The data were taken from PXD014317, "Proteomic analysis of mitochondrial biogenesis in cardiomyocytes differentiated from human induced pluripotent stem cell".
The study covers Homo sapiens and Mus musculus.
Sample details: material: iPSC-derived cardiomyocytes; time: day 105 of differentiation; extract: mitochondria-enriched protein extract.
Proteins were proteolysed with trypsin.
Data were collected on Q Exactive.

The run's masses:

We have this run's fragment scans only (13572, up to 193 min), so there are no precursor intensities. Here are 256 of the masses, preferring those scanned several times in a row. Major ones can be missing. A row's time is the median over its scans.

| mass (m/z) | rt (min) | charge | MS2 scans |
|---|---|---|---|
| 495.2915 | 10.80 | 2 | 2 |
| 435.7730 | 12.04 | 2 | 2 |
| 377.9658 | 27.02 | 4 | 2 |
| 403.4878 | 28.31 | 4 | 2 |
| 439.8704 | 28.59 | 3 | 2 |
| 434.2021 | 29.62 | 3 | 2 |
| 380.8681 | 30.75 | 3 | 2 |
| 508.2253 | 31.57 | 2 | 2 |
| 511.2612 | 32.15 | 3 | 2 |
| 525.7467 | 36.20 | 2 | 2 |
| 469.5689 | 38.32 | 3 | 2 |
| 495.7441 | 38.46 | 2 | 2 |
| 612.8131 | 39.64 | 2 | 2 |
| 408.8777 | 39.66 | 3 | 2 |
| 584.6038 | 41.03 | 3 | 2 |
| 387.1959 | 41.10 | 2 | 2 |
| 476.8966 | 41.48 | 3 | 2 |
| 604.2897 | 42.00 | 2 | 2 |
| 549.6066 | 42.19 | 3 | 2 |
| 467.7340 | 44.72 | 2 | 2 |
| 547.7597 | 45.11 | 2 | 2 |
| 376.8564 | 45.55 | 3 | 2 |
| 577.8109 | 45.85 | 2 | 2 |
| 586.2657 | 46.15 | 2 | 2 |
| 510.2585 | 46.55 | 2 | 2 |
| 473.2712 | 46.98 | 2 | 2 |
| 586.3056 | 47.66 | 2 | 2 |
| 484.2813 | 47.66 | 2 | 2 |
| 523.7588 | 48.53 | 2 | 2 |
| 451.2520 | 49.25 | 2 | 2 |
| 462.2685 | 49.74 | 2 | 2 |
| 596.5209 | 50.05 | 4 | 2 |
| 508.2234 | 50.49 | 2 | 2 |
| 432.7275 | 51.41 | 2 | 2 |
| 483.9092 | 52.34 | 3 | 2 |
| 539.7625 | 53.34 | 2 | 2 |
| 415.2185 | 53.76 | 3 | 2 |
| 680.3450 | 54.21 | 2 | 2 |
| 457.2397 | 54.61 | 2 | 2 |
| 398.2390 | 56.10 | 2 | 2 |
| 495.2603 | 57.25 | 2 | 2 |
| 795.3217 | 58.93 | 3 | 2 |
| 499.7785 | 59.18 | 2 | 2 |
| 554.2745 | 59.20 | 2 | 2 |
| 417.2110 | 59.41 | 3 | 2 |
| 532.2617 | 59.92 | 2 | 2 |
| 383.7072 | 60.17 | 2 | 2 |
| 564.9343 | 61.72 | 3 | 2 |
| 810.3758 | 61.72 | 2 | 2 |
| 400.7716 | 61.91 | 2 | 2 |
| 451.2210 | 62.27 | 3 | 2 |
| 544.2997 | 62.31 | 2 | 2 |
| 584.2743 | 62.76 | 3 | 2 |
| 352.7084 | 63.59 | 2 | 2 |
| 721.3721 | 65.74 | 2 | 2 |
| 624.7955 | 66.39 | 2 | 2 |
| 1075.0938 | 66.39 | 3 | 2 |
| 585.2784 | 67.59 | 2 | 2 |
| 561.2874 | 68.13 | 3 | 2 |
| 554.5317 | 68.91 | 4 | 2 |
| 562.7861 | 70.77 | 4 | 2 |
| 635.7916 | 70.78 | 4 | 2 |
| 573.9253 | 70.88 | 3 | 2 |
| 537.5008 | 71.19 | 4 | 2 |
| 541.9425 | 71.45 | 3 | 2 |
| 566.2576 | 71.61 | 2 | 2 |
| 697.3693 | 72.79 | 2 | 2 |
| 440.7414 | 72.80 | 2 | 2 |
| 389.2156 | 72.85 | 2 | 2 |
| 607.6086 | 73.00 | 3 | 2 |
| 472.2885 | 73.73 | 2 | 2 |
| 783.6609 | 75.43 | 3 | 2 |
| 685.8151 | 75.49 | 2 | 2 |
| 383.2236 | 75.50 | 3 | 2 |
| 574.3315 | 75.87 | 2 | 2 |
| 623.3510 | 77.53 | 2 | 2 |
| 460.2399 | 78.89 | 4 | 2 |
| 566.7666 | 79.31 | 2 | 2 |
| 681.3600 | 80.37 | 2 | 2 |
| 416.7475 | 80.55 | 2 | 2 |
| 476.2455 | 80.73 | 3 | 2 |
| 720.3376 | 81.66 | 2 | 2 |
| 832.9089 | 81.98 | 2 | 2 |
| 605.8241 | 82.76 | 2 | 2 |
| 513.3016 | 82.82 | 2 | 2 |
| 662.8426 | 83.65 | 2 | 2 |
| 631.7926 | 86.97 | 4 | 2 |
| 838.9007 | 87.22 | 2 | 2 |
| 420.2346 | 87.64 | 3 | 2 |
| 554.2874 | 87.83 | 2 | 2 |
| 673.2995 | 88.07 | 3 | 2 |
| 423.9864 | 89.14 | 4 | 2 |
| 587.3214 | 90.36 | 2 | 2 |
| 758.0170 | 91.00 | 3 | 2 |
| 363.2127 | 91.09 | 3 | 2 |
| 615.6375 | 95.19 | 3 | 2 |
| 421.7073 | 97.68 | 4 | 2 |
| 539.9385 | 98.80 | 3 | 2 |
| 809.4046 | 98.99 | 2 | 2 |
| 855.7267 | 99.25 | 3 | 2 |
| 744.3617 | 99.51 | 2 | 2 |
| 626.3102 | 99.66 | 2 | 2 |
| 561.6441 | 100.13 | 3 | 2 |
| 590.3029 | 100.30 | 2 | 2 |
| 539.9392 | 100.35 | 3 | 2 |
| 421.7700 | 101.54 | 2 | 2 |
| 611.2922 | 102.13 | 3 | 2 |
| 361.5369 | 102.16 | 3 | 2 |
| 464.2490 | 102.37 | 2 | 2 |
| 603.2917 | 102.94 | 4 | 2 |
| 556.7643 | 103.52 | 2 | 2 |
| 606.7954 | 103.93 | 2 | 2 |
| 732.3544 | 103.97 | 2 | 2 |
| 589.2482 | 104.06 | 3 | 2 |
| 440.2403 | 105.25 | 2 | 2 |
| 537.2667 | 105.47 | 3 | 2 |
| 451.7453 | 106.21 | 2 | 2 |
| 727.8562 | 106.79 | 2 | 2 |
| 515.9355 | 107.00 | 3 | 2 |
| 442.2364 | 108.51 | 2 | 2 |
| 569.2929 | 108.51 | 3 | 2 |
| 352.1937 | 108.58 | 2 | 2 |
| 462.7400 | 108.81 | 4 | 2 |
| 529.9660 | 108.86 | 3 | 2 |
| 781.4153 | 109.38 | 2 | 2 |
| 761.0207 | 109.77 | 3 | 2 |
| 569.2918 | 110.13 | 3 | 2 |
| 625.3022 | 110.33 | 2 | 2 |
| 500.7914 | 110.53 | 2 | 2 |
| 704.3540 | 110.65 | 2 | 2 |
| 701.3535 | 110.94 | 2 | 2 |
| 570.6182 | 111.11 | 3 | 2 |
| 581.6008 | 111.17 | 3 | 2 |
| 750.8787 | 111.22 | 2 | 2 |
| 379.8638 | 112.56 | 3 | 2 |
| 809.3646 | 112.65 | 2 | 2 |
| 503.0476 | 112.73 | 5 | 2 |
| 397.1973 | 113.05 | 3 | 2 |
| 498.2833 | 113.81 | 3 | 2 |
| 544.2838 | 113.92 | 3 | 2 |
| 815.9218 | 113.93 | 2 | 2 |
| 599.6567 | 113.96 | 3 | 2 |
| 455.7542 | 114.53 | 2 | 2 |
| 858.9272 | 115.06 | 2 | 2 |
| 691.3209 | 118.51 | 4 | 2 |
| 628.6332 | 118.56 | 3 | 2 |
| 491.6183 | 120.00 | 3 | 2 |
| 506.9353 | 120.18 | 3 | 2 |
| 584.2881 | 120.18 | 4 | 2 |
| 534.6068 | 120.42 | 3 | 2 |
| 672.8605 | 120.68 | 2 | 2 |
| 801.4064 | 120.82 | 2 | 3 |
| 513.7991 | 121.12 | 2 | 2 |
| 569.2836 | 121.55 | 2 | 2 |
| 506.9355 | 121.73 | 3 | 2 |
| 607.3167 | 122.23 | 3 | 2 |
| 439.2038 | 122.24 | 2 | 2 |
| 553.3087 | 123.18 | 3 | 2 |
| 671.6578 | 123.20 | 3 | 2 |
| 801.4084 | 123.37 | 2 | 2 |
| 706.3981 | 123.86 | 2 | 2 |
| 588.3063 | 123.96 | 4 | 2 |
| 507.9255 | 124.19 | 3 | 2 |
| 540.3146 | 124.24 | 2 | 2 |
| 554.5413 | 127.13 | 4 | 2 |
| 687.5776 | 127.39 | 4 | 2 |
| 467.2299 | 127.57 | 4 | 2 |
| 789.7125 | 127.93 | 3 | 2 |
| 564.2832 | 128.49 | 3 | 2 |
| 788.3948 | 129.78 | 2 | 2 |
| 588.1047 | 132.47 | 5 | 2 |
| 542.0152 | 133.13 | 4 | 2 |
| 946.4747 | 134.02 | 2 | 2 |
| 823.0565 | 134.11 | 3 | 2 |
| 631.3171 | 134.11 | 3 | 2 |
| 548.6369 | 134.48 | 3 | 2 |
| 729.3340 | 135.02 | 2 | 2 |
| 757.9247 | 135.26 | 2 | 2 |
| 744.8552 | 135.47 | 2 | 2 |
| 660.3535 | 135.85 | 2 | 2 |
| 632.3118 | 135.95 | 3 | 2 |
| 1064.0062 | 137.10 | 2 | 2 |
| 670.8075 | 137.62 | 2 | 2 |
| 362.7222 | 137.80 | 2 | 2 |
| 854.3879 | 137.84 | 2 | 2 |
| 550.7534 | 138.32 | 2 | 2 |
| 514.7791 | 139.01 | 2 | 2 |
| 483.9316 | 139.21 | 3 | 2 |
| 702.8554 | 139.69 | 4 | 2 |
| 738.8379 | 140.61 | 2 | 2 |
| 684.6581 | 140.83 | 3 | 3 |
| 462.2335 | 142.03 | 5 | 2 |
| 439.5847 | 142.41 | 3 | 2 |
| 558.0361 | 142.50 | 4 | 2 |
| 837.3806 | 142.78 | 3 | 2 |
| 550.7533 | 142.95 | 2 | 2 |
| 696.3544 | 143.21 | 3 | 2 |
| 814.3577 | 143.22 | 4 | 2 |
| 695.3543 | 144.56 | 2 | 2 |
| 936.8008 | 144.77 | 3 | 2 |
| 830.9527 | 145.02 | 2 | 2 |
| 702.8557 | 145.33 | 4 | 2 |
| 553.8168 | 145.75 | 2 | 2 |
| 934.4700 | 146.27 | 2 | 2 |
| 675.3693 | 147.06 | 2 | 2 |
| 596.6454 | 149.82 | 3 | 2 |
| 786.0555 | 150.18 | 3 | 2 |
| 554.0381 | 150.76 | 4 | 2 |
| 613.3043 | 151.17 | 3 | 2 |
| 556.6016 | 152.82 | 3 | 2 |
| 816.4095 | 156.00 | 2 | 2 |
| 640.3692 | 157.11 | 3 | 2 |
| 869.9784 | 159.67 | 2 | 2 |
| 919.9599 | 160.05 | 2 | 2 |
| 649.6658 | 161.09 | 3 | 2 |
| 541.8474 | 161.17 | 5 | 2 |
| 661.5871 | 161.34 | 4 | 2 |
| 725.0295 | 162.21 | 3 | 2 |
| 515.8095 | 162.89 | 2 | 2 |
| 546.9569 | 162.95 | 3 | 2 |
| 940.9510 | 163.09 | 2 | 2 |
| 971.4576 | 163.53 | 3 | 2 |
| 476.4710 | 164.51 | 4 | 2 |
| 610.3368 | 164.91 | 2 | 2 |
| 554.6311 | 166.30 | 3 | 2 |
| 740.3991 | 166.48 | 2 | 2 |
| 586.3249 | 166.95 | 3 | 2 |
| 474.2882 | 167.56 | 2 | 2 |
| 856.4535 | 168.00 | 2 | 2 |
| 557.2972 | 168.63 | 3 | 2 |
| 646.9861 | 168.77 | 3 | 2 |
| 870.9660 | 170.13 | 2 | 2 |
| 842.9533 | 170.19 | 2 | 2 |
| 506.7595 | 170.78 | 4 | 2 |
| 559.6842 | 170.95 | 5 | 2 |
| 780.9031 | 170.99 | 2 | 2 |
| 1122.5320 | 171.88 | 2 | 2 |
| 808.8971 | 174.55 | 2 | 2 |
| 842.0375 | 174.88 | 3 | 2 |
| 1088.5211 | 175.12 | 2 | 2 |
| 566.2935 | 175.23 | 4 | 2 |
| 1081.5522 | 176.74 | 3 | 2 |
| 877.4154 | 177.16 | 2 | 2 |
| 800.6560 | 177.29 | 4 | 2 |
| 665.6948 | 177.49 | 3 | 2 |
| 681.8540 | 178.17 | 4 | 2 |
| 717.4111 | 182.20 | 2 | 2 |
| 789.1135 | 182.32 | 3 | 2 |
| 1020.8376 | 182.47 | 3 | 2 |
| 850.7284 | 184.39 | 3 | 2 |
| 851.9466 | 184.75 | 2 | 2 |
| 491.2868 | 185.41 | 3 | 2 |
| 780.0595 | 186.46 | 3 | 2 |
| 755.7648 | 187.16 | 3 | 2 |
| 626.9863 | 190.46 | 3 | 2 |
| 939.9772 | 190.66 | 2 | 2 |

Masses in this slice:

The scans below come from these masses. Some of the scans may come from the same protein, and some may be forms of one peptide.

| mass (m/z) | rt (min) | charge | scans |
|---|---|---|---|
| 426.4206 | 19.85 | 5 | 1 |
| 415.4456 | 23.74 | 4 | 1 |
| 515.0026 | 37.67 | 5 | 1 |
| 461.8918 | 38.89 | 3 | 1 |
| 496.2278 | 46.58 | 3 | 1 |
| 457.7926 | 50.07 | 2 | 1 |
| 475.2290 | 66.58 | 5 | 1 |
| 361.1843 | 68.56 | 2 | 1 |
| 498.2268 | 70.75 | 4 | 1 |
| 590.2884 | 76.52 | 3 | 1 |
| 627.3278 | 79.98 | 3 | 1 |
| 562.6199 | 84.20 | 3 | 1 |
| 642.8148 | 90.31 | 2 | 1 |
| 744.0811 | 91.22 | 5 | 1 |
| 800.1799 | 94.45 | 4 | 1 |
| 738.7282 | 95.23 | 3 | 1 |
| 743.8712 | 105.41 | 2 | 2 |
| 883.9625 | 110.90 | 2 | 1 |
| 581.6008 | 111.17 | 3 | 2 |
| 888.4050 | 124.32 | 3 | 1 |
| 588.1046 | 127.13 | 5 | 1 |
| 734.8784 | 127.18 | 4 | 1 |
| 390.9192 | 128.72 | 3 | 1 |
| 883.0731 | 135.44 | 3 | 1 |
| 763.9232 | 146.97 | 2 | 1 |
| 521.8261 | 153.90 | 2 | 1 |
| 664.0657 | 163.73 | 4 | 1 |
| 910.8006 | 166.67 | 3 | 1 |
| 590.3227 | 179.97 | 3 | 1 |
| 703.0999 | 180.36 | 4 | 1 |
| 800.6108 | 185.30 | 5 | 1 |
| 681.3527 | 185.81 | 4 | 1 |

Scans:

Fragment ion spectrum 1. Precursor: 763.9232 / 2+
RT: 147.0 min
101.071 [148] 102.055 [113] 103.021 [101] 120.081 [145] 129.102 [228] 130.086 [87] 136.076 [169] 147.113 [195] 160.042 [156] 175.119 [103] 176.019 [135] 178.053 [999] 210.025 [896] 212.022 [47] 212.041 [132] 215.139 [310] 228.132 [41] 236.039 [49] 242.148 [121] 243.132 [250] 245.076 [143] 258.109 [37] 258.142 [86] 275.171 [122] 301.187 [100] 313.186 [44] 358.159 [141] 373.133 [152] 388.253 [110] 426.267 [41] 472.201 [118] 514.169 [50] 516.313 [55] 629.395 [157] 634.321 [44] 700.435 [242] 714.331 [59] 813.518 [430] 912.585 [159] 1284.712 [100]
Possible peptides: {"IEDEQVLALQLQK": "very high, 99%"}
Peaks accounted for:
imm Q 101.07
imm E 102.06
y1-H2O 129.10
y1-NH3 130.09
y1 147.11
a2 215.14
b2 243.13
y2-NH3 258.14
y2 275.17
internal-ALQ 313.19
b3 358.16
internal-DEQ 373.13
y3 388.25
internal-LALQ 426.27
internal-DEQV 472.20
y4 516.31
y5 629.40
y6 700.44
b6 714.33
y7 813.52
y8 912.59
y11 1284.71

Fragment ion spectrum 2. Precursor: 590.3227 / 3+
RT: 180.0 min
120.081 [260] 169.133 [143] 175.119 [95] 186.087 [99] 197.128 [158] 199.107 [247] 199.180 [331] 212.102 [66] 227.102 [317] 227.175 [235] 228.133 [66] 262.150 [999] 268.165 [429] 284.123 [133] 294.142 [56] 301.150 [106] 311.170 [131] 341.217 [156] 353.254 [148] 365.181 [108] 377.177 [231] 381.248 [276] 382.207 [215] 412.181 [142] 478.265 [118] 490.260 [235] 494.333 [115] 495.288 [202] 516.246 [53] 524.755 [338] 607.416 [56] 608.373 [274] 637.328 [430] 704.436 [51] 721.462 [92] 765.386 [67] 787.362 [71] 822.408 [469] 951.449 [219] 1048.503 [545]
Possible peptides: {"ILNPVAIPEGQFIDSR": "very high, 99%"}
Peaks accounted for:
imm F 120.08
internal-PV-CO 169.13
y1 175.12
internal-GQ 186.09
internal-PV 197.13
internal-PE-CO 199.11
a2 199.18
internal-NP 212.10
internal-PE 227.10
b2 227.18
internal-LN 228.13
y2 262.15
internal-PVA 268.17
internal-PEG 284.12
internal-NPV 311.17
b3 341.22
y3 377.18
internal-PVAI 381.25
internal-NPVA 382.21
internal-PEGQ 412.18
y4 490.26
y9-NH3^2+ 516.25
y9^2+ 524.76
b6 608.37
y5 637.33
b7-NH3 704.44
b7 721.46
y6 765.39
y7 822.41
y8 951.45
y9 1048.50

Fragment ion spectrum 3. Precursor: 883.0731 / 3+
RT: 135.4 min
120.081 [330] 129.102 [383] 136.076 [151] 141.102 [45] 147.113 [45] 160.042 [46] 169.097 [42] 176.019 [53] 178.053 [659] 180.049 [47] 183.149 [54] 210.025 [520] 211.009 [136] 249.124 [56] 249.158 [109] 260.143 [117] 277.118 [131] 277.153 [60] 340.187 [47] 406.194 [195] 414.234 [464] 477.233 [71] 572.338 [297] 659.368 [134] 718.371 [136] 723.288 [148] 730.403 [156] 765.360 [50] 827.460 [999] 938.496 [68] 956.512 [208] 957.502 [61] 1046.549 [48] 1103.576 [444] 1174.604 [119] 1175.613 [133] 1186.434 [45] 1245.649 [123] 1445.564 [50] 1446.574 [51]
Possible peptides: {"MKPIEEGAEDDDDVFEPASPNTLK": "high, 90%"}
Peaks accounted for:
imm F 120.08
y1-H2O 129.10
internal-PA-CO 141.10
y1 147.11
internal-PA 169.10
internal-FE-CO 249.12
b2 260.14
internal-FE 277.12
internal-PIE 340.19
y8^2+ 414.23
y5 572.34
y6 659.37
b13^2+ 723.29
y7 730.40
y14-H2O^2+ 765.36
y8 827.46
y9-H2O 938.50
y9 956.51
y10 1103.58
b13 1445.56
b13 13C 1446.57
Another precursor seems to contribute: IYELAAGGTAVGTGLNTR (2+), giving b2 277.15, b3 406.19, b7 718.37, b11 1046.55, y14 1245.65

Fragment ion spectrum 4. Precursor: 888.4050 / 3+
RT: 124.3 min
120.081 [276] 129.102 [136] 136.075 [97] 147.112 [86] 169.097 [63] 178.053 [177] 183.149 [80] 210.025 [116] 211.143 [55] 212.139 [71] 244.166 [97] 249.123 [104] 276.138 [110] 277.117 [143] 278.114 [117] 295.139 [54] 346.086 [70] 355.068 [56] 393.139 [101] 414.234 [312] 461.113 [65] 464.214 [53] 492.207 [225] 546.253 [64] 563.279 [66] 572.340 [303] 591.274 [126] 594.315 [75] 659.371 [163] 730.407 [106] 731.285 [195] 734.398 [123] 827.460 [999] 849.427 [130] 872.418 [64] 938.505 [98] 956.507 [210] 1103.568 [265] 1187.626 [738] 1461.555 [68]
Compared with scan 3, this peptide measures about 16.00 Da heavier. Recurring here: that scan's y1, y5, y6, y7, y8, y8^2+, y9 and y10. Shifted by that mass, divided by the ion's charge: that scan's b2 to 276.14, b13 to 1461.56, b13^2+ to 731.29.
Possible peptides: {"M(ox)KPIEEGAEDDDDVFEPASPNTLK": "high, 90%"}
Peaks accounted for:
imm F 120.08
y1-H2O 129.10
y1 147.11
internal-PA 169.10
internal-PI-CO 183.15
internal-PI 211.14
b2-CH4SO 212.14
internal-FE-CO 249.12
b2 276.14
internal-FE 277.12
internal-DDD 346.09
y8^2+ 414.23
internal-DDDD 461.11
y5 572.34
y6 659.37
y7 730.41
b13^2+ 731.29
y8 827.46
b8 872.42
y9-H2O 938.51
y9 956.51
y10 1103.57
b13 1461.56

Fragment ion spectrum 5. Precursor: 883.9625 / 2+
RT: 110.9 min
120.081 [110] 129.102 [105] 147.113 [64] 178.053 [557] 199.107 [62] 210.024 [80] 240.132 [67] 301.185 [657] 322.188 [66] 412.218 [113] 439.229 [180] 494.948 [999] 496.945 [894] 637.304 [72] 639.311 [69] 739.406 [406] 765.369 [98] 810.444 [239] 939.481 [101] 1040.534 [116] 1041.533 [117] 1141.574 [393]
Possible peptides: {"GSLGPTLTTEAPAAAQPGK": "high, 90%"}
Peaks accounted for:
y1-H2O 129.10
y1 147.11
b3-H2O 240.13
y3 301.19
b5 412.22
internal-PAAAQ 439.23
y8 739.41
y9 810.44
y10 939.48
y11 1040.53
y11 13C 1041.53
y12 1141.57

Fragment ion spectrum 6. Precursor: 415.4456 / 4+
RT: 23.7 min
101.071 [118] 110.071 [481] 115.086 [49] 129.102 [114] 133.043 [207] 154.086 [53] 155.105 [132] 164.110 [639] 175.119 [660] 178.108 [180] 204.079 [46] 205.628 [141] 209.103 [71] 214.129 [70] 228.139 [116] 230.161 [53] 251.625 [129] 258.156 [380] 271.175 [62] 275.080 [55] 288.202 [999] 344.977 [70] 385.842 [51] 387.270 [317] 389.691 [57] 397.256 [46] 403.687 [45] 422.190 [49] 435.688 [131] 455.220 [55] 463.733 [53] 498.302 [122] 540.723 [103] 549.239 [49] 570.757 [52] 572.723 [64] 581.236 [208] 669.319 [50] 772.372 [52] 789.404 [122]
Possible peptides: {"RTPM(ox)C(cam)AHC(cam)NQVIR": "very high, 99%"}
Peaks accounted for:
imm Q 101.07
imm H 110.07
imm C(cam) 133.04
y1 175.12
b3^2+ 178.11
internal-AH 209.10
a2 230.16
b4^2+ 251.63
b2 258.16
y2-NH3 271.18
internal-C(cam)N 275.08
y2 288.20
y3 387.27
b7^2+ 435.69
y7-NH3^2+ 455.22
y7^2+ 463.73
y4-NH3 498.30
y9-NH3^2+ 570.76
b9^2+ 572.72
y6-NH3 772.37
y6 789.40

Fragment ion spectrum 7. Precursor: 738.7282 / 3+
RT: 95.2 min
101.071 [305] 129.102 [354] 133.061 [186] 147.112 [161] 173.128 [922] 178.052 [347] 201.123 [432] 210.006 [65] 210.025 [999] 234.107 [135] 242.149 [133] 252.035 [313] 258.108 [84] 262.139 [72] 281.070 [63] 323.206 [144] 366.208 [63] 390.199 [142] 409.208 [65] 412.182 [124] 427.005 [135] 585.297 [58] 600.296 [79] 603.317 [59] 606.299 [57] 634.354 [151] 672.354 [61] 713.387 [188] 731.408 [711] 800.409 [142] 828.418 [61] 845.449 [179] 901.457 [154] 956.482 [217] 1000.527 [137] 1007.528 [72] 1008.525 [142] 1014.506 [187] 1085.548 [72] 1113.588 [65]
Possible peptides: {"TVTVKEDQVLQQNPPKFDK": "very high, 99%"}
Peaks accounted for:
imm Q 101.07
y1-H2O 129.10
y1 147.11
a2 173.13
b2 201.12
internal-LQ 242.15
y2 262.14
internal-PPK 323.21
y6^2+ 366.21
y3 409.21
y5 634.35
y6 731.41
y7-NH3 828.42
y7 845.45
b8 901.46
y8-NH3 956.48
b9 1000.53
y17^2+ 1007.53

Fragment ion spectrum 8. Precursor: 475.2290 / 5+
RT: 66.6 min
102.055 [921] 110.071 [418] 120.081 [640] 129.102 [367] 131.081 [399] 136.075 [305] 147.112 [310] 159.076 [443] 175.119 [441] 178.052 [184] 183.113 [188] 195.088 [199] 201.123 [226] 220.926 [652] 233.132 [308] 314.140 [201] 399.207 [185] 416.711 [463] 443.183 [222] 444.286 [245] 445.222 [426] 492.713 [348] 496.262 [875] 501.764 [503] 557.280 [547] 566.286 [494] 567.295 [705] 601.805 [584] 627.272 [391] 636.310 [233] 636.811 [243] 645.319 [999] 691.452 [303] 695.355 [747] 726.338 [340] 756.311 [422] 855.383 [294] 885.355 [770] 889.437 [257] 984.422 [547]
Possible peptides: {"VPREEDEEVSAELGHQAPSHR": "very high, 99%"}
Peaks accounted for:
imm E 102.06
imm H 110.07
internal-SA-CO 131.08
internal-SA 159.08
y1 175.12
internal-GH 195.09
y3 399.21
y7^2+ 416.71
y8^2+ 445.22
b8^2+ 492.71
y4 496.26
y9^2+ 501.76
y10-H2O^2+ 557.28
y10^2+ 566.29
y5 567.30
y11^2+ 601.81
internal-PREED 627.27
y12-H2O^2+ 636.31
y12-NH3^2+ 636.81
y12^2+ 645.32
y6 695.36
b6 726.34
internal-PREEDE 756.31
b7 855.38
y8 889.44
b8 984.42

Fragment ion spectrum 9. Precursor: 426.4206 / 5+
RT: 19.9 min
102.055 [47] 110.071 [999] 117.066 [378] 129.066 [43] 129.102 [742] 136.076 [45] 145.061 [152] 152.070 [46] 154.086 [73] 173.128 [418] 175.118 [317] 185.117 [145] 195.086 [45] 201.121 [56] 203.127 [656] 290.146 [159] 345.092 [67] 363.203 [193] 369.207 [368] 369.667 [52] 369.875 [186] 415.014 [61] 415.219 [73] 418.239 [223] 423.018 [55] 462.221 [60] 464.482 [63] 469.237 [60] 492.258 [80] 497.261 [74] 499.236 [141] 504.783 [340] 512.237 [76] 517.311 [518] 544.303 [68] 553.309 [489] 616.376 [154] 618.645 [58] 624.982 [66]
Possible peptides: {"GSIKEM(ox)SHHPPGHTVVKDR": "high, 90%"}
Peaks accounted for:
imm E 102.06
imm H 110.07
a2 117.07
b2 145.06
internal-SI-CO 173.13
y1 175.12
internal-GH 195.09
internal-SI 201.12
y2 290.15
y10^3+ 369.21
y18^5+ 415.01
y18^5+ 13C 415.22
y3 418.24
p-NH3^5+ 423.02
internal-PGHTV 492.26
y9^2+ 504.78
b9^2+ 512.24
y4 517.31
y10-H2O^2+ 544.30
y10^2+ 553.31
y5 616.38

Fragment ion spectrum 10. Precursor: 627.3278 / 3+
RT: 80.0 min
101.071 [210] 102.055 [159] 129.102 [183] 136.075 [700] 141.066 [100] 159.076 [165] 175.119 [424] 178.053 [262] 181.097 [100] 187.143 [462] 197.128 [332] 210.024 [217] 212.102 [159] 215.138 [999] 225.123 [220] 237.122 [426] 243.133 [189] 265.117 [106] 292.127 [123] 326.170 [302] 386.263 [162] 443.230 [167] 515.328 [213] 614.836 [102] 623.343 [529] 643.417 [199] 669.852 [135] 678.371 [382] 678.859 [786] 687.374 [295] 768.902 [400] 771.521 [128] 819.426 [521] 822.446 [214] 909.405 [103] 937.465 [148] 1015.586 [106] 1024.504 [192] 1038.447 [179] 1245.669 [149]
Possible peptides: {"ELTYQTEEDKKNLLR": "very high, 99%"}
Peaks accounted for:
imm Q 101.07
a1 102.06
imm Y 136.08
y1 175.12
a2 215.14
b2-H2O 225.12
internal-TY-CO 237.12
b2 243.13
internal-TY 265.12
internal-YQ 292.13
b3-H2O 326.17
y6^2+ 386.26
y4 515.33
y10-NH3^2+ 614.84
y10^2+ 623.34
y5 643.42
y11-H2O^2+ 678.37
y11-NH3^2+ 678.86
y11^2+ 687.37
y12^2+ 768.90
y6 771.52
y13^2+ 819.43
y8 1015.59
y10 1245.67

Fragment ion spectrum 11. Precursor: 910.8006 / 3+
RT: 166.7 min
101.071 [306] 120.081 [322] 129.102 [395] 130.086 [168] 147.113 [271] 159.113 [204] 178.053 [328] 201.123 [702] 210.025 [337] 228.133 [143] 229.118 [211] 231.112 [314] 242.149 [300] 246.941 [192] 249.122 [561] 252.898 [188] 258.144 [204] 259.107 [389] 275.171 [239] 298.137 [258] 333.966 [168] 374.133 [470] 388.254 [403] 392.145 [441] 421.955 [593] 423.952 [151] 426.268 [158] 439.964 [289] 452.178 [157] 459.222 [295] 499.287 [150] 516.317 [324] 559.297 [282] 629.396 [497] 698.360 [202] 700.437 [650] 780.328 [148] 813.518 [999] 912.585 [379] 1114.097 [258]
Compared with scan 1, this peptide measures about 1203.55 Da heavier. Shared peaks include scan 1's y1, y2, y3, y4, y5, y6, y7 and y8.
Possible peptides: {"EFDINQQNSKIEDEQVLALQLQK": "high, 90%"}
Peaks accounted for:
imm Q 101.07
imm F 120.08
y1-H2O 129.10
y1-NH3 130.09
y1 147.11
internal-DI-CO 201.12
internal-IN 228.13
internal-DI 229.12
internal-LQ 242.15
a2 249.12
y2-NH3 258.14
b2-H2O 259.11
y2 275.17
b3-H2O 374.13
y3 388.25
b3 392.15
internal-LALQ 426.27
y4-NH3 499.29
y4 516.32
y5 629.40
y6 700.44
y7 813.52
y8 912.59

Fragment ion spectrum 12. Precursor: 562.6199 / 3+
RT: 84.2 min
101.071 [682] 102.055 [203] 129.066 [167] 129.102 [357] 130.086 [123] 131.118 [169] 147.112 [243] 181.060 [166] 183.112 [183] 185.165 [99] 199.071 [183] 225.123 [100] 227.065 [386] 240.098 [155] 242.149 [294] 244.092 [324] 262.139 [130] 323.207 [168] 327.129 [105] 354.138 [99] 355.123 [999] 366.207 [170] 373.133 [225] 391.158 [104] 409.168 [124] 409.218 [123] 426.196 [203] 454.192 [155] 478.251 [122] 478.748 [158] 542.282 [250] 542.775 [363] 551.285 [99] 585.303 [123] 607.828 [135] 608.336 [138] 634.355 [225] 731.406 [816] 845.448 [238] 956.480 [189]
Relative to scan 7, the neutral mass is about 528.32 Da lighter. Recurring here: scan 7's y1, y2, y5, y6, y6^2+ and y7. Moved by the same mass: that scan's b8 to 373.13 (b3 here).
Possible peptides: {"EDQVLQQNPPKFDK": "very high, 99%"}
Peaks accounted for:
imm Q 101.07
a1 102.06
y1-H2O 129.10
y1-NH3 130.09
y1 147.11
b2-H2O 227.07
internal-LQ 242.15
internal-DQ 244.09
y2 262.14
internal-PPK 323.21
b3-H2O 355.12
y6^2+ 366.21
b3 373.13
b4-H2O 454.19
y8-H2O^2+ 478.25
y8-NH3^2+ 478.75
y9-H2O^2+ 542.28
y9-NH3^2+ 542.78
y9^2+ 551.29
internal-PPKFD 585.30
y10^2+ 607.83
y5 634.36
y6 731.41
y7 845.45
y8-NH3 956.48

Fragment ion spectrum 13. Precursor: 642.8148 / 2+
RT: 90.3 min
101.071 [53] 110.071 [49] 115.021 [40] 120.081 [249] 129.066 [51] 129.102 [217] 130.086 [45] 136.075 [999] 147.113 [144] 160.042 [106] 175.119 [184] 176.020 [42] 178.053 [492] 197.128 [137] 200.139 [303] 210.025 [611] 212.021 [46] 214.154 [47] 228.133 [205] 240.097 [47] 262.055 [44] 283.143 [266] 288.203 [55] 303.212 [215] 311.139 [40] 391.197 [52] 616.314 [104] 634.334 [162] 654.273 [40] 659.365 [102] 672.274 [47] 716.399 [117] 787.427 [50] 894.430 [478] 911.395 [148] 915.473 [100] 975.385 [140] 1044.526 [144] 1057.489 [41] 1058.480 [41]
Possible peptides: {"GAVYADSGNFKR": "very low, 30%", "NLYPSSSPYTR": "very low, 10%"}
The evidence is split between these peptides.
Peaks accounted for (top candidate):
a2 101.07
imm F 120.08
b2 129.07
imm Y 136.08
y1 175.12
a3 200.14
b3 228.13
y2 303.21
b4 391.20
y8 894.43
y9 1057.49

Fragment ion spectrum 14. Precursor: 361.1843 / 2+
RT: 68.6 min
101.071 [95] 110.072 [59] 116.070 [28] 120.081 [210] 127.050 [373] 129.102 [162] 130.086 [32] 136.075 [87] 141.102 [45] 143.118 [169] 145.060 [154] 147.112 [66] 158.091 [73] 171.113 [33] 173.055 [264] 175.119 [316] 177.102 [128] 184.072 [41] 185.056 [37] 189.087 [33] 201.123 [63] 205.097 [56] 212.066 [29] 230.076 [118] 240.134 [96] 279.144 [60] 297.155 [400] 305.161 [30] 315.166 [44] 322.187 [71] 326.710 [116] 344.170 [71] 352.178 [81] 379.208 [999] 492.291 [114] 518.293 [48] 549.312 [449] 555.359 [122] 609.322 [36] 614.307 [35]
Possible peptides: {"GDGLGFR": "very high, 99%"}
Peaks accounted for:
imm F 120.08
internal-GL-CO 143.12
a2 145.06
y1-NH3 158.09
internal-GL 171.11
b2 173.06
y1 175.12
internal-GF-CO 177.10
internal-GF 205.10
b3-H2O 212.07
b3 230.08
y2-NH3 305.16
y2 322.19
p-H2O^2+ 352.18
y3 379.21
y4 492.29
y5 549.31

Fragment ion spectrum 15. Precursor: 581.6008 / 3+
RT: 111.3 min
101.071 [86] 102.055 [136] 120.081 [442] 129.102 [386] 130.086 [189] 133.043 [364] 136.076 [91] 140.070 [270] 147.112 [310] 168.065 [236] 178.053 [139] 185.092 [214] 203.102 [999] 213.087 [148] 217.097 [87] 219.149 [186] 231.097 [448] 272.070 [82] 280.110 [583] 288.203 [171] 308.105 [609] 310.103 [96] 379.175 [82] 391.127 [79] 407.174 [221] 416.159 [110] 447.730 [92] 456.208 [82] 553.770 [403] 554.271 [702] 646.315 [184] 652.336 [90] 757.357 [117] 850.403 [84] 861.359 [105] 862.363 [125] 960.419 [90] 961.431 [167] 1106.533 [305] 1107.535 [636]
Possible peptides: {"TEC(cam)FVPDDKEEFVK": "high, 90%"}
Peaks accounted for:
imm E 102.06
imm F 120.08
y1-H2O 129.10
y1-NH3 130.09
imm C(cam) 133.04
y1 147.11
a2 203.10
b2-H2O 213.09
b2 231.10
b3 391.13
internal-C(cam)FV 407.17
y7^2+ 447.73
internal-PDDK 456.21
y9^2+ 553.77
y9 1106.53

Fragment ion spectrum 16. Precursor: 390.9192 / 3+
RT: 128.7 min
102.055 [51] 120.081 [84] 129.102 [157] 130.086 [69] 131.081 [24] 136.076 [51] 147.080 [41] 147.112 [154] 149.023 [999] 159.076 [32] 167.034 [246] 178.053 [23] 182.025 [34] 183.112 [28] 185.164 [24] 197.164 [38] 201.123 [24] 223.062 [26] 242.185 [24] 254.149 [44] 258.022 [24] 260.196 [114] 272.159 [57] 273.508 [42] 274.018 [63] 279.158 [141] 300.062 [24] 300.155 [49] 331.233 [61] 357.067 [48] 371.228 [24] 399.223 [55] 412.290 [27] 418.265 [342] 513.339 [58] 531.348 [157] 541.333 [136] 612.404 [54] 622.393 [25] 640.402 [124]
Possible peptides: {"KILGEVISALK": "very high, 99%"}
Peaks accounted for:
imm E 102.06
y1-H2O 129.10
y1-NH3 130.09
y1 147.11
y4-NH3^2+ 201.12
b2 242.19
internal-ISA-H2O 254.15
y2 260.20
internal-ISA 272.16
internal-LGE 300.16
y3 331.23
y7-H2O^2+ 371.23
internal-LGEV 399.22
b4 412.29
y4 418.27
y5-H2O 513.34
y5 531.35
b5 541.33
y6-H2O 612.40
b6-H2O 622.39
b6 640.40

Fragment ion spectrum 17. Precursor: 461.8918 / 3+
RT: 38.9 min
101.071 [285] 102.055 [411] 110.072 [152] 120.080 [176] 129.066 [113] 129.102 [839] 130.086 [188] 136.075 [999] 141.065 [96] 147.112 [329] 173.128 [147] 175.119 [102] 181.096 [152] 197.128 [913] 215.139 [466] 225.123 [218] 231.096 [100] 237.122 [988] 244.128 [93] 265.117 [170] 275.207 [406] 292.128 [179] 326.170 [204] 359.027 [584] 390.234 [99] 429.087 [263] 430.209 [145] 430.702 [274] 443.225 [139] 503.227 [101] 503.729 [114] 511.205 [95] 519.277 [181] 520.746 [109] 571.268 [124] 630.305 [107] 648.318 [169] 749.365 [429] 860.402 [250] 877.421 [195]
Relative to scan 10, this peptide measures about 496.31 Da lighter. Moved by the same mass, divided by the ion's charge: scan 10's y5 to 147.11 (y1 here), y6 to 275.21 (y2 here), y8 to 519.28 (y4 here), y10 to 749.37 (y6 here), y12^2+ to 520.75 (y8^2+ here).
Possible peptides: {"ELTYQTEEDKK": "very high, 99%"}
Peaks accounted for:
imm Q 101.07
a1 102.06
y1-H2O 129.10
y1-NH3 130.09
imm Y 136.08
y1 147.11
a2 215.14
b2-H2O 225.12
internal-TE 231.10
internal-TY-CO 237.12
internal-DK 244.13
internal-TY 265.12
y2 275.21
internal-YQ 292.13
b3-H2O 326.17
y3 390.23
y7-H2O^2+ 430.21
y7-NH3^2+ 430.70
y4 519.28
y8^2+ 520.75
y9^2+ 571.27
y5-H2O 630.31
y5 648.32
y6 749.37
y7-NH3 860.40
y7 877.42

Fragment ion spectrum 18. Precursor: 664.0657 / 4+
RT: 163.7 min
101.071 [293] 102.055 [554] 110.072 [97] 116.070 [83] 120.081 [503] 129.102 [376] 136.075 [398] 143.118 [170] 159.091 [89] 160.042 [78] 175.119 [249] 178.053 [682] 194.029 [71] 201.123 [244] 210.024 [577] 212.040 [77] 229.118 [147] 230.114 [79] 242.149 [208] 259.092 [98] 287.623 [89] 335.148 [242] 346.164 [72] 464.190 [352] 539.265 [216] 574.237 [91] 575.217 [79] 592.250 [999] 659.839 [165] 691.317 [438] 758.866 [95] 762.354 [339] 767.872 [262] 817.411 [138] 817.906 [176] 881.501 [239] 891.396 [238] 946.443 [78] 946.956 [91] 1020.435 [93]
Possible peptides: {"KKM(ox)ESDLTQLQSEVEEAVQEC(cam)R": "very high, 99%"}
Peaks accounted for:
imm Q 101.07
imm E 102.06
b2^2+ 129.10
y1 175.12
internal-DL-CO 201.12
internal-DL 229.12
internal-TQ 230.11
internal-QL 242.15
internal-EE 259.09
y4-H2O^2+ 287.62
y2 335.15
y5^2+ 346.16
y3 464.19
b9^2+ 539.27
y4-H2O 574.24
y4-NH3 575.22
y4 592.25
b11^2+ 659.84
y5 691.32
b13-H2O^2+ 758.87
y6 762.35
b13^2+ 767.87
b14^2+ 817.41
b14^2+ 13C 817.91
y7 891.40
b16^2+ 946.44
y8 1020.44

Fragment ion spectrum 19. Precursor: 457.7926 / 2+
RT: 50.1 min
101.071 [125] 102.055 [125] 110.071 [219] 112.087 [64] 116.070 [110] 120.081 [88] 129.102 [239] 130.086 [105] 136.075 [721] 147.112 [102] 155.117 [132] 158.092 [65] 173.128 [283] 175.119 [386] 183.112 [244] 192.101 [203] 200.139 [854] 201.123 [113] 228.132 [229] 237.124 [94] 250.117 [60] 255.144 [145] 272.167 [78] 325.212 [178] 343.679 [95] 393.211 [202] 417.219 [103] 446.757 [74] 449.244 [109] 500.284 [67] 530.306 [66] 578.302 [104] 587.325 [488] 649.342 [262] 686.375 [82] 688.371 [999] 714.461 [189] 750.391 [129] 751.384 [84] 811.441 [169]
Possible peptides: {"SLAQKVLR": "low, 50%"}
Peaks accounted for:
imm Q 101.07
imm R-NH3 112.09
y1-NH3 158.09
a2 173.13
y1 175.12
b2-H2O 183.11
b2 201.12
y6 714.46
Another precursor seems to contribute: NLTGLNQR (2+), giving b2 228.13, y3 417.22, y4 530.31, y5 587.33, y6 688.37

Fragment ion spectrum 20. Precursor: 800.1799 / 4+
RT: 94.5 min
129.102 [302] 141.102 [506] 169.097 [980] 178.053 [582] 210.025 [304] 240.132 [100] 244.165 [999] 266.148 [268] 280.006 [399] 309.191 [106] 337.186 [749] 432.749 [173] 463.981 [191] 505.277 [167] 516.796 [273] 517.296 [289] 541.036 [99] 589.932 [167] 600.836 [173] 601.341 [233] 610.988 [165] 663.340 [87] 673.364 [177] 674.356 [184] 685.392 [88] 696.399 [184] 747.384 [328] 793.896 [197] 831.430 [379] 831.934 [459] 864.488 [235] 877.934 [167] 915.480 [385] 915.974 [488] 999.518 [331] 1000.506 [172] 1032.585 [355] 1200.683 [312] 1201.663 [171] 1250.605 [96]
Possible peptides: {"KEAAKPAPAPAPAPAPAPAPAPEAPKEPAFDPK": "high, 90%"}
Peaks accounted for:
y1-H2O 129.10
b2-H2O 240.13
y2 244.17
internal-PAP 266.15
internal-PAPA 337.19
b9^2+ 432.75
internal-PAPAPA 505.28
b11^2+ 516.80
b11^2+ 13C 517.30
b13^2+ 600.84
b20^3+ 601.34
y12^2+ 663.34
y6 674.36
b7 696.40
y14^2+ 747.38
y16^2+ 831.43
y16^2+ 13C 831.93
b9 864.49
y18^2+ 915.48
y18^2+ 13C 915.97
y20^2+ 999.52
b11 1032.59
b13 1200.68

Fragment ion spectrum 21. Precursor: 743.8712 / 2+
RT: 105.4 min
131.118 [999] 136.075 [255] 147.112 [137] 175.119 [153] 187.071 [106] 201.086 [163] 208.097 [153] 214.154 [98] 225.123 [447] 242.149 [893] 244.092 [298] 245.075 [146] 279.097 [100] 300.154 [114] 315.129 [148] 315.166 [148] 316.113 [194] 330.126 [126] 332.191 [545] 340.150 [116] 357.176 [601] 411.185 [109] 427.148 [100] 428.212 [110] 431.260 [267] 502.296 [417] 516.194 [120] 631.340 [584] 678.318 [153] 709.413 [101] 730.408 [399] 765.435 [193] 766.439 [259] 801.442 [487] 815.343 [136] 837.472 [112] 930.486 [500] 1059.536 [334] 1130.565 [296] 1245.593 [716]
Possible peptides: {"LQDAEEAVEAVNAK": "very high, 99%"}
Peaks accounted for:
y1 147.11
internal-DA 187.07
internal-AE 201.09
a2 214.15
b2-NH3 225.12
b2 242.15
internal-QD 244.09
internal-EAV 300.15
internal-QDA 315.13
y3-NH3 315.17
internal-DAE 316.11
internal-AEE 330.13
y3 332.19
b3-NH3 340.15
b3 357.18
b4-NH3 411.19
b4 428.21
y4 431.26
y5 502.30
y6 631.34
y13-H2O^2+ 678.32
y7 730.41
y8 801.44
y9 930.49
y10 1059.54
y11 1130.57
y12 1245.59

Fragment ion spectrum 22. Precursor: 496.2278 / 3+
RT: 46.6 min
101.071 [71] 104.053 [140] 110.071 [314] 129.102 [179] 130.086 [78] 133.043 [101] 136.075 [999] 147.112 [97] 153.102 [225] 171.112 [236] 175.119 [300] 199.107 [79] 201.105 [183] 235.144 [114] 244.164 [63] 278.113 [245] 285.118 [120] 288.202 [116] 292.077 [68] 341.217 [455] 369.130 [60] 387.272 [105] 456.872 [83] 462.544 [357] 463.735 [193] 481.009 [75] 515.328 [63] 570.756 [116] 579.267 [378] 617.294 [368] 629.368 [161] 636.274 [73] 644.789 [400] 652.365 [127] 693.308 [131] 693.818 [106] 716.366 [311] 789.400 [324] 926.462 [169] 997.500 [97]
Compared with scan 6, this peptide measures about 172.09 Da lighter. Shared peaks include scan 6's y1, y2, y3, y6 and y7^2+.
Possible peptides: {"TPMC(cam)AHC(cam)NQVIR": "very high, 99%"}
Peaks accounted for:
imm Q 101.07
imm M 104.05
imm H 110.07
imm C(cam) 133.04
a2 171.11
y1 175.12
b2 199.11
y2 288.20
internal-MC(cam) 292.08
internal-QVI 341.22
internal-C(cam)AH 369.13
y3 387.27
y11^3+ 462.54
y7^2+ 463.74
y4 515.33
y9-NH3^2+ 570.76
y9^2+ 579.27
y5 629.37
y10-NH3^2+ 636.27
y10^2+ 644.79
y11^2+ 693.31
y6 789.40
y7 926.46
y8 997.50

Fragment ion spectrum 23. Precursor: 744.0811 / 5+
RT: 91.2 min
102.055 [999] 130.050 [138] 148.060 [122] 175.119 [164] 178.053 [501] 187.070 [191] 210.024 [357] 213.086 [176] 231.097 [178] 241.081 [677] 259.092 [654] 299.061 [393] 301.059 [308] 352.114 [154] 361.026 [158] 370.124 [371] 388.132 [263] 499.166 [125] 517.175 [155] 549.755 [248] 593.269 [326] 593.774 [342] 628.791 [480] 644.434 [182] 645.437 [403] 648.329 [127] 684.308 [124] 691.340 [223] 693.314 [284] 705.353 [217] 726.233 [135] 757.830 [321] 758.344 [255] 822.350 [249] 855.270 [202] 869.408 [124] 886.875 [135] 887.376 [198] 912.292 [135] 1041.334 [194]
Possible peptides: {"GHDGEDDEGEEEEEEEEEEEEASTEYGHQAHR": "high, 90%"}
Peaks accounted for:
imm E 102.06
y1 175.12
internal-EEE-H2O 370.12
internal-EEE 388.13
internal-EEEE 517.18
y9^2+ 549.76
y10^2+ 593.27
y10^2+ 13C 593.77
y11^2+ 628.79
y5 648.33
y12-H2O^2+ 684.31
y12^2+ 693.31
y6 705.35
b7 726.23
y13^2+ 757.83
y14^2+ 822.35
b8 855.27
y15^2+ 886.88
y15^2+ 13C 887.38
b9 912.29
b10 1041.33

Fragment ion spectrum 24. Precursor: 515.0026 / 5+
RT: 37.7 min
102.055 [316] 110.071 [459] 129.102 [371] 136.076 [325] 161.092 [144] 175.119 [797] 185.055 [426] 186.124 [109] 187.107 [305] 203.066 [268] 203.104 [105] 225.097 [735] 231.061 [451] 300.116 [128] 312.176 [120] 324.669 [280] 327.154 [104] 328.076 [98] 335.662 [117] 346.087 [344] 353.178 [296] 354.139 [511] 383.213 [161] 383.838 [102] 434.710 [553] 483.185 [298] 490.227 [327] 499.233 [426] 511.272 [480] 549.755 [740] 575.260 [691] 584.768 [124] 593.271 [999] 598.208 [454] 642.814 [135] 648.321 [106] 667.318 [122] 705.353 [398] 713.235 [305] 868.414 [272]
Possible peptides: {"SHEEDDNDDDDVSTEYGHQAHR": "very high, 99%"}
Peaks accounted for:
imm E 102.06
imm H 110.07
imm Y 136.08
y1 175.12
internal-VS 187.11
internal-DD-CO 203.07
b2 225.10
internal-DD 231.06
y2 312.18
y5^2+ 324.67
internal-DDD 346.09
y6^2+ 353.18
b3 354.14
y3 383.21
y7^2+ 434.71
b4 483.19
y8-H2O^2+ 490.23
y8^2+ 499.23
y4 511.27
y9^2+ 549.76
y10^2+ 593.27
b5 598.21
y6 705.35
b6 713.24
y7 868.41

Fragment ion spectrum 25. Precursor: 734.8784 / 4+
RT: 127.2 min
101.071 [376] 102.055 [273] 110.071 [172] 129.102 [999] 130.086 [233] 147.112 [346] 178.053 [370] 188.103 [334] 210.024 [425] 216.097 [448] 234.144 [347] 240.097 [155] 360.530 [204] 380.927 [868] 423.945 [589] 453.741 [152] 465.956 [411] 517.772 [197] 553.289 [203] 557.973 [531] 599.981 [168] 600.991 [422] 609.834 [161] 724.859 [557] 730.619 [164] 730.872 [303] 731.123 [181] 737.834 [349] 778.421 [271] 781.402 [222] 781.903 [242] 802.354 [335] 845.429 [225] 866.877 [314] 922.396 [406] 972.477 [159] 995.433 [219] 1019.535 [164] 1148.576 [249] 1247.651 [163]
Possible peptides: {"KALQEAHQQALDDLQVEEDKVNSLSK": "high, 90%"}
Peaks accounted for:
imm Q 101.07
imm E 102.06
imm H 110.07
y1-H2O 129.10
y1-NH3 130.09
y1 147.11
y2 234.14
b8^2+ 453.74
b9^2+ 517.77
b10^2+ 553.29
b11^2+ 609.83
b13^2+ 724.86
p-NH3^4+ 730.62
p-NH3^4+ 13C 730.87
p-NH3^4+ 13C2 731.12
b7 778.42
b14^2+ 781.40
b14^2+ 13C 781.90
b15^2+ 845.43
y9 1019.54
y10 1148.58
y11 1247.65

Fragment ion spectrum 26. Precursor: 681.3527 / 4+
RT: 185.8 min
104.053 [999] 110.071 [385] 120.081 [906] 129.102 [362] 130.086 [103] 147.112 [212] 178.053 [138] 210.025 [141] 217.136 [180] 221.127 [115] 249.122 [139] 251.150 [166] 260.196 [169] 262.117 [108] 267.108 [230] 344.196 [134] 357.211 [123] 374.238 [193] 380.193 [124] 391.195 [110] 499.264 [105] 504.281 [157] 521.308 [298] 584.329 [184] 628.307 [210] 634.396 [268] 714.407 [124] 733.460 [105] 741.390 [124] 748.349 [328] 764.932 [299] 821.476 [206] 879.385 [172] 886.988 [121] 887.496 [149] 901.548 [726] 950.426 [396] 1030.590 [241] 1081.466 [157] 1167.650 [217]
Possible peptides: {"FDKIEDMAMLTFLHEPAVLFNLK": "very high, 99%"}
Peaks accounted for:
imm M 104.05
imm H 110.07
imm F 120.08
y1-H2O 129.10
y1-NH3 130.09
y1 147.11
internal-TF-CO 221.13
internal-TF 249.12
internal-LH 251.15
y2 260.20
internal-FN 262.12
internal-HE 267.11
y3-NH3 357.21
y3 374.24
internal-LHE 380.19
b3 391.20
internal-TFLH 499.26
b4 504.28
y4 521.31
y10^2+ 584.33
y5 634.40
y12^2+ 714.41
y6 733.46
b6 748.35
y13^2+ 764.93
y14^2+ 821.48
b7 879.39
y15^2+ 886.99
y15^2+ 13C 887.50
y8 901.55
b8 950.43
y9 1030.59
b9 1081.47
y10 1167.65

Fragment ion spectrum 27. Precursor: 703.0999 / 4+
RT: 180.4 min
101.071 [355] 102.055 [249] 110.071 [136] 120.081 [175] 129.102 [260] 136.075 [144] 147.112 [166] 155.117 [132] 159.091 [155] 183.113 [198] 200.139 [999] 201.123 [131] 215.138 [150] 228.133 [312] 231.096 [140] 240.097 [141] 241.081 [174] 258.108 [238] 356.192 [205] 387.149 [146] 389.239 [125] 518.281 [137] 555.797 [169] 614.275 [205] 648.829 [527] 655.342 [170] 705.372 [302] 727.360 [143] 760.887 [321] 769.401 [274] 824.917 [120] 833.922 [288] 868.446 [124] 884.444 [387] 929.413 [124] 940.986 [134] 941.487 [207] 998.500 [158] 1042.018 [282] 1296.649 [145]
Possible peptides: {"NLQEEISDLTEQLGEGGKNVHELEK": "very high, 99%"}
Peaks accounted for:
imm Q 101.07
imm E 102.06
imm H 110.07
y1-H2O 129.10
y1 147.11
internal-IS-H2O 183.11
a2 200.14
internal-IS 201.12
internal-LT 215.14
b2 228.13
internal-TE 231.10
internal-QE-H2O 240.10
internal-QE 258.11
b3 356.19
internal-QEE 387.15
y3 389.24
y4 518.28
y10^2+ 555.80
b5 614.28
y12^2+ 648.83
y5 655.34
y13^2+ 705.37
b6 727.36
y14-NH3^2+ 760.89
y14^2+ 769.40
y15-H2O^2+ 824.92
y15^2+ 833.92
y7 868.45
y16^2+ 884.44
b8 929.41
y17^2+ 940.99
y17^2+ 13C 941.49
y18^2+ 998.50
y19^2+ 1042.02
y12 1296.65

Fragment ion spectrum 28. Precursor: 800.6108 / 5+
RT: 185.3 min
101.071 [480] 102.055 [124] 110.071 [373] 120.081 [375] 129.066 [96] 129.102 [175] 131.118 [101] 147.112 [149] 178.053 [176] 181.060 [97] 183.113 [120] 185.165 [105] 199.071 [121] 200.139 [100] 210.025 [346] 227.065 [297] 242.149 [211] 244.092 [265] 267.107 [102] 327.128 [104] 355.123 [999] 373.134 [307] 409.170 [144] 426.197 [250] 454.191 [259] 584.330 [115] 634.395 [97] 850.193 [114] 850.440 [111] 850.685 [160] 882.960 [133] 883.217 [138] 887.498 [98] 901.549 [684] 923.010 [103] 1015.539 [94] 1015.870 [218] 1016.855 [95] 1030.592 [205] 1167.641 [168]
Relative to scan 26, this peptide measures about 1276.64 Da heavier. Shared peaks include that scan's y1, y5, y8, y9, y10 and y10^2+.
Possible peptides: {"EDQVLQQNPPKFDKIEDMAMLTFLHEPAVLFNLK": "low, 60%"}
Peaks accounted for:
imm Q 101.07
a1 102.06
imm H 110.07
imm F 120.08
y1-H2O 129.10
y1 147.11
b2-H2O 227.07
internal-LQ 242.15
internal-DQ 244.09
internal-HE 267.11
b3-H2O 355.12
b3 373.13
b4-H2O 454.19
y10^2+ 584.33
y5 634.40
y8 901.55
y26^3+ 1015.54
y26^3+ 13C 1015.87
y9 1030.59
y10 1167.64

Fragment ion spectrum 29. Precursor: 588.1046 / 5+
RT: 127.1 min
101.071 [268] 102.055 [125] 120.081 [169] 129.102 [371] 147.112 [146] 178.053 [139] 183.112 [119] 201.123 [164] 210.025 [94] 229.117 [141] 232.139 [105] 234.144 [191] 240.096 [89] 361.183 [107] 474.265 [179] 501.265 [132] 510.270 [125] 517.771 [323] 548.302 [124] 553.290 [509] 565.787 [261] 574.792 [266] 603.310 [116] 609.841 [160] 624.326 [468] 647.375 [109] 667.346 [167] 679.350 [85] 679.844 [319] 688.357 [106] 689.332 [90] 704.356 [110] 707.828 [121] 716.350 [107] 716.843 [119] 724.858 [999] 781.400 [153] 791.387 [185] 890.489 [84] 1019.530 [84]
Same neutral mass as scan 25, at another charge and at about the same time. Recurring here: that scan's b9^2+, b10^2+, b13^2+, b14^2+, y1, y2 and y9.
Possible peptides: {"KALQEAHQQALDDLQVEEDKVNSLSK": "very high, 99%"}
Peaks accounted for:
imm Q 101.07
imm E 102.06
y1-H2O 129.10
y1 147.11
b2-NH3 183.11
internal-SL 201.12
internal-LD 229.12
y2 234.14
y9-H2O^2+ 501.27
y9^2+ 510.27
b9^2+ 517.77
y5 548.30
b10^2+ 553.29
y10-H2O^2+ 565.79
y10^2+ 574.79
y11^2+ 624.33
y6 647.38
b12^2+ 667.35
y12-H2O^2+ 679.35
y12-NH3^2+ 679.84
y12^2+ 688.36
b13-NH3^2+ 716.35
b13^2+ 724.86
b14^2+ 781.40
y8 890.49
y9 1019.53

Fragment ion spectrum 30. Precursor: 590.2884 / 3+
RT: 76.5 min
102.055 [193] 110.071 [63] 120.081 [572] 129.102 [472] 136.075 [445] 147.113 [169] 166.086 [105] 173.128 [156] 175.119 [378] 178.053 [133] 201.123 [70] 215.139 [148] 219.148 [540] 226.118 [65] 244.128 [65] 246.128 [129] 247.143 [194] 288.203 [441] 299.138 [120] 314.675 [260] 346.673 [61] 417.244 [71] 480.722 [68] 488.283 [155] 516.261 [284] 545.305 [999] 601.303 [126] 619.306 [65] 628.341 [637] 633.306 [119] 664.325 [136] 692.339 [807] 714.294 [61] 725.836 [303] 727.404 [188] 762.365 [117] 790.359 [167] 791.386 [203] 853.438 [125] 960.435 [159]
Possible peptides: {"VFDKESNGTVM(ox)GAELR": "very high, 99%"}
Peaks accounted for:
imm E 102.06
imm F 120.08
internal-TV-CO 173.13
y1 175.12
internal-TV 201.12
a2 219.15
internal-DK 244.13
b2 247.14
y2 288.20
y6-CH4SO^2+ 314.68
y6^2+ 346.67
y3 417.24
b9-H2O^2+ 480.72
y4 488.28
y5 545.31
b5-H2O 601.30
b5 619.31
y6-CH4SO 628.34
y6 692.34
y7-CH4SO 727.40
b9-H2O 960.44

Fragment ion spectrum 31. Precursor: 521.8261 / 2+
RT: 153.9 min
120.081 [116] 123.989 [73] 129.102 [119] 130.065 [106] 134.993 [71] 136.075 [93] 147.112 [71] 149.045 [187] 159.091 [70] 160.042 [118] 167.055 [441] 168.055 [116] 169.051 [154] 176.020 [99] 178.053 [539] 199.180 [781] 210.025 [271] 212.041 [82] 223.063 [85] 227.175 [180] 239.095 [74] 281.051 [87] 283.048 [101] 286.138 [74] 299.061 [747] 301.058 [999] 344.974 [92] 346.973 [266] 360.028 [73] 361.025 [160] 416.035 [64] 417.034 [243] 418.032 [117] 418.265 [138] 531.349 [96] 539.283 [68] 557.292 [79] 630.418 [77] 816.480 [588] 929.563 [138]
Compared with scan 16, this peptide measures about 128.10 Da lighter. Shared peaks include that scan's y1, y4 and y5.
Possible peptides: {"ILGEVISALK": "very high, 99%"}
Peaks accounted for:
y1-H2O 129.10
y1 147.11
a2 199.18
b2 227.18
internal-GEV 286.14
y4 418.27
y5 531.35
y6 630.42
y8 816.48
y9 929.56

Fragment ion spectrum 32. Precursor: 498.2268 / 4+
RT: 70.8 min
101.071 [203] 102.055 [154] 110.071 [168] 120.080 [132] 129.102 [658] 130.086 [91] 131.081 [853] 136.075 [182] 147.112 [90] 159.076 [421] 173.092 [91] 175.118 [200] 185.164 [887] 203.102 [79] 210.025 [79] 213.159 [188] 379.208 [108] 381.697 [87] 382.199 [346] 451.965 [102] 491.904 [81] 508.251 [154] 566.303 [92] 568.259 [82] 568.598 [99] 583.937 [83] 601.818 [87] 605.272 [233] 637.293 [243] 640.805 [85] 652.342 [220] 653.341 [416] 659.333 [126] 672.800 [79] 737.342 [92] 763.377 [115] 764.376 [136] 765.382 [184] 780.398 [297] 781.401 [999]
Possible peptides: {"SAETEKEM(ox)ATMKEEFGR": "low, 50%", "SAETEKEMATM(ox)KEEFGR": "low, 45%"}
The doubt is over which residue is modified.
Peaks accounted for (top candidate):
imm E 102.06
imm F 120.08
a2 131.08
b2 159.08
y1 175.12
y3 379.21
y4 508.25
y14^3+ 568.26
y14^3+ 13C 568.60
y5 637.29
y11^2+ 672.80
y6 765.38

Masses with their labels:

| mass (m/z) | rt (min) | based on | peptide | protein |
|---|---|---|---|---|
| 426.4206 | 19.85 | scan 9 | GSIKEM(ox)SHHPPGHTVVKDR | HRC |
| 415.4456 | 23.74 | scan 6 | RTPM(ox)C(cam)AHC(cam)NQVIR | PDLIM5 |
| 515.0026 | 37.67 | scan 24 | SHEEDDNDDDDVSTEYGHQAHR | HRC |
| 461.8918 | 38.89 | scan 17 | ELTYQTEEDKK | MYH6 |
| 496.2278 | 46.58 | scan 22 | TPMC(cam)AHC(cam)NQVIR | PDLIM5 |
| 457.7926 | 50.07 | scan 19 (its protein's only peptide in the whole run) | SLAQKVLR (uncertain) | TTC7A, if the peptide is right (rests on one peptide) |
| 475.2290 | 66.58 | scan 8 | VPREEDEEVSAELGHQAPSHR | HRC |
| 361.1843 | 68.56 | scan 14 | GDGLGFR | HRC (or a close relative) |
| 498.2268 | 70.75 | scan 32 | SAETEKEM(ox)ATMKEEFGR (site uncertain) | MYH6 (or a close relative) |
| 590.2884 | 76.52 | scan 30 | VFDKESNGTVM(ox)GAELR | MYL4 |
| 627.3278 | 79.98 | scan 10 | ELTYQTEEDKKNLLR | MYH6 |
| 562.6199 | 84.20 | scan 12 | EDQVLQQNPPKFDK | MYH6 |
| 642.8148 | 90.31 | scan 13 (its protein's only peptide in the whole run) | GAVYADSGNFKR (only a guess) | FEM1C, if the peptide is right (rests on one peptide) |
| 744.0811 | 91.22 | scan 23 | GHDGEDDEGEEEEEEEEEEEEASTEYGHQAHR | HRC |
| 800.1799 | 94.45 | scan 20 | KEAAKPAPAPAPAPAPAPAPAPEAPKEPAFDPK | MYL4 |
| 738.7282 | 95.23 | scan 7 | TVTVKEDQVLQQNPPKFDK | MYH6 |
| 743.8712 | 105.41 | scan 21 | LQDAEEAVEAVNAK | MYH6 (or a close relative) |
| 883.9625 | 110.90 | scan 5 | GSLGPTLTTEAPAAAQPGK | MYLK3 |
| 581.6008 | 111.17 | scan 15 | TEC(cam)FVPDDKEEFVK | MYH6 |
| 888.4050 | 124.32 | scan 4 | M(ox)KPIEEGAEDDDDVFEPASPNTLK | POPDC1 |
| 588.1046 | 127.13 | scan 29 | KALQEAHQQALDDLQVEEDKVNSLSK | MYH6 |
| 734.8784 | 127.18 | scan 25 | KALQEAHQQALDDLQVEEDKVNSLSK | MYH6 |
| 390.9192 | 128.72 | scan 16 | KILGEVISALK | PDLIM5 |
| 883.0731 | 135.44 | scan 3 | MKPIEEGAEDDDDVFEPASPNTLK | POPDC1 |
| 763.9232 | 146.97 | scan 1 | IEDEQVLALQLQK | MYH6 |
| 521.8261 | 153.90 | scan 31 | ILGEVISALK | PDLIM5 |
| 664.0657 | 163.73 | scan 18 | KKM(ox)ESDLTQLQSEVEEAVQEC(cam)R | MYH6 |
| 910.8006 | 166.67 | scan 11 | EFDINQQNSKIEDEQVLALQLQK | MYH6 |
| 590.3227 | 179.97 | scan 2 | ILNPVAIPEGQFIDSR | MYH6 |
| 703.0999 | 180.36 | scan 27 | NLQEEISDLTEQLGEGGKNVHELEK | MYH6 |
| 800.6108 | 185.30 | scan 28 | EDQVLQQNPPKFDKIEDMAMLTFLHEPAVLFNLK (uncertain) | MYH6, if the peptide is right |
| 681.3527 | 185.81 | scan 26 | FDKIEDMAMLTFLHEPAVLFNLK | MYH6 |

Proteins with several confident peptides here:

- Scans 1, 2, 7, 10, 11, 12, 15, 17, 18, 21, 25, 26, 27, 29 and 32: 14 peptides of Myosin-6 (MYH6, P13533). These scans cover residues 35-48, 68-106, 726-741, 844-860, 999-1024, 1086-1108, 1399-1412, 1506-1530, 1730-1751 and 1851-1865 of its 1939 residues. 2 of the peptides could also come from a close relative. Scan 28 may belong here too.
- Scans 6, 16, 22 and 31: 4 peptides of PDZ and LIM domain protein 5 (PDLIM5, Q96HC4). These scans cover residues 416-428 and 485-495 of its 596 residues.
- Scans 8, 9, 14, 23 and 24: 5 peptides of Sarcoplasmic reticulum histidine-rich calcium-binding protein (HRC, P23327). These scans cover residues 32-38, 184-215, 299-320, 422-442 and 456-474 of its 699 residues. 1 of the peptides could also come from a close relative.
- Scans 20 and 30: 2 peptides of Myosin light chain 4 (MYL4, P12829). These scans cover residues 10-42 and 141-156 of its 197 residues.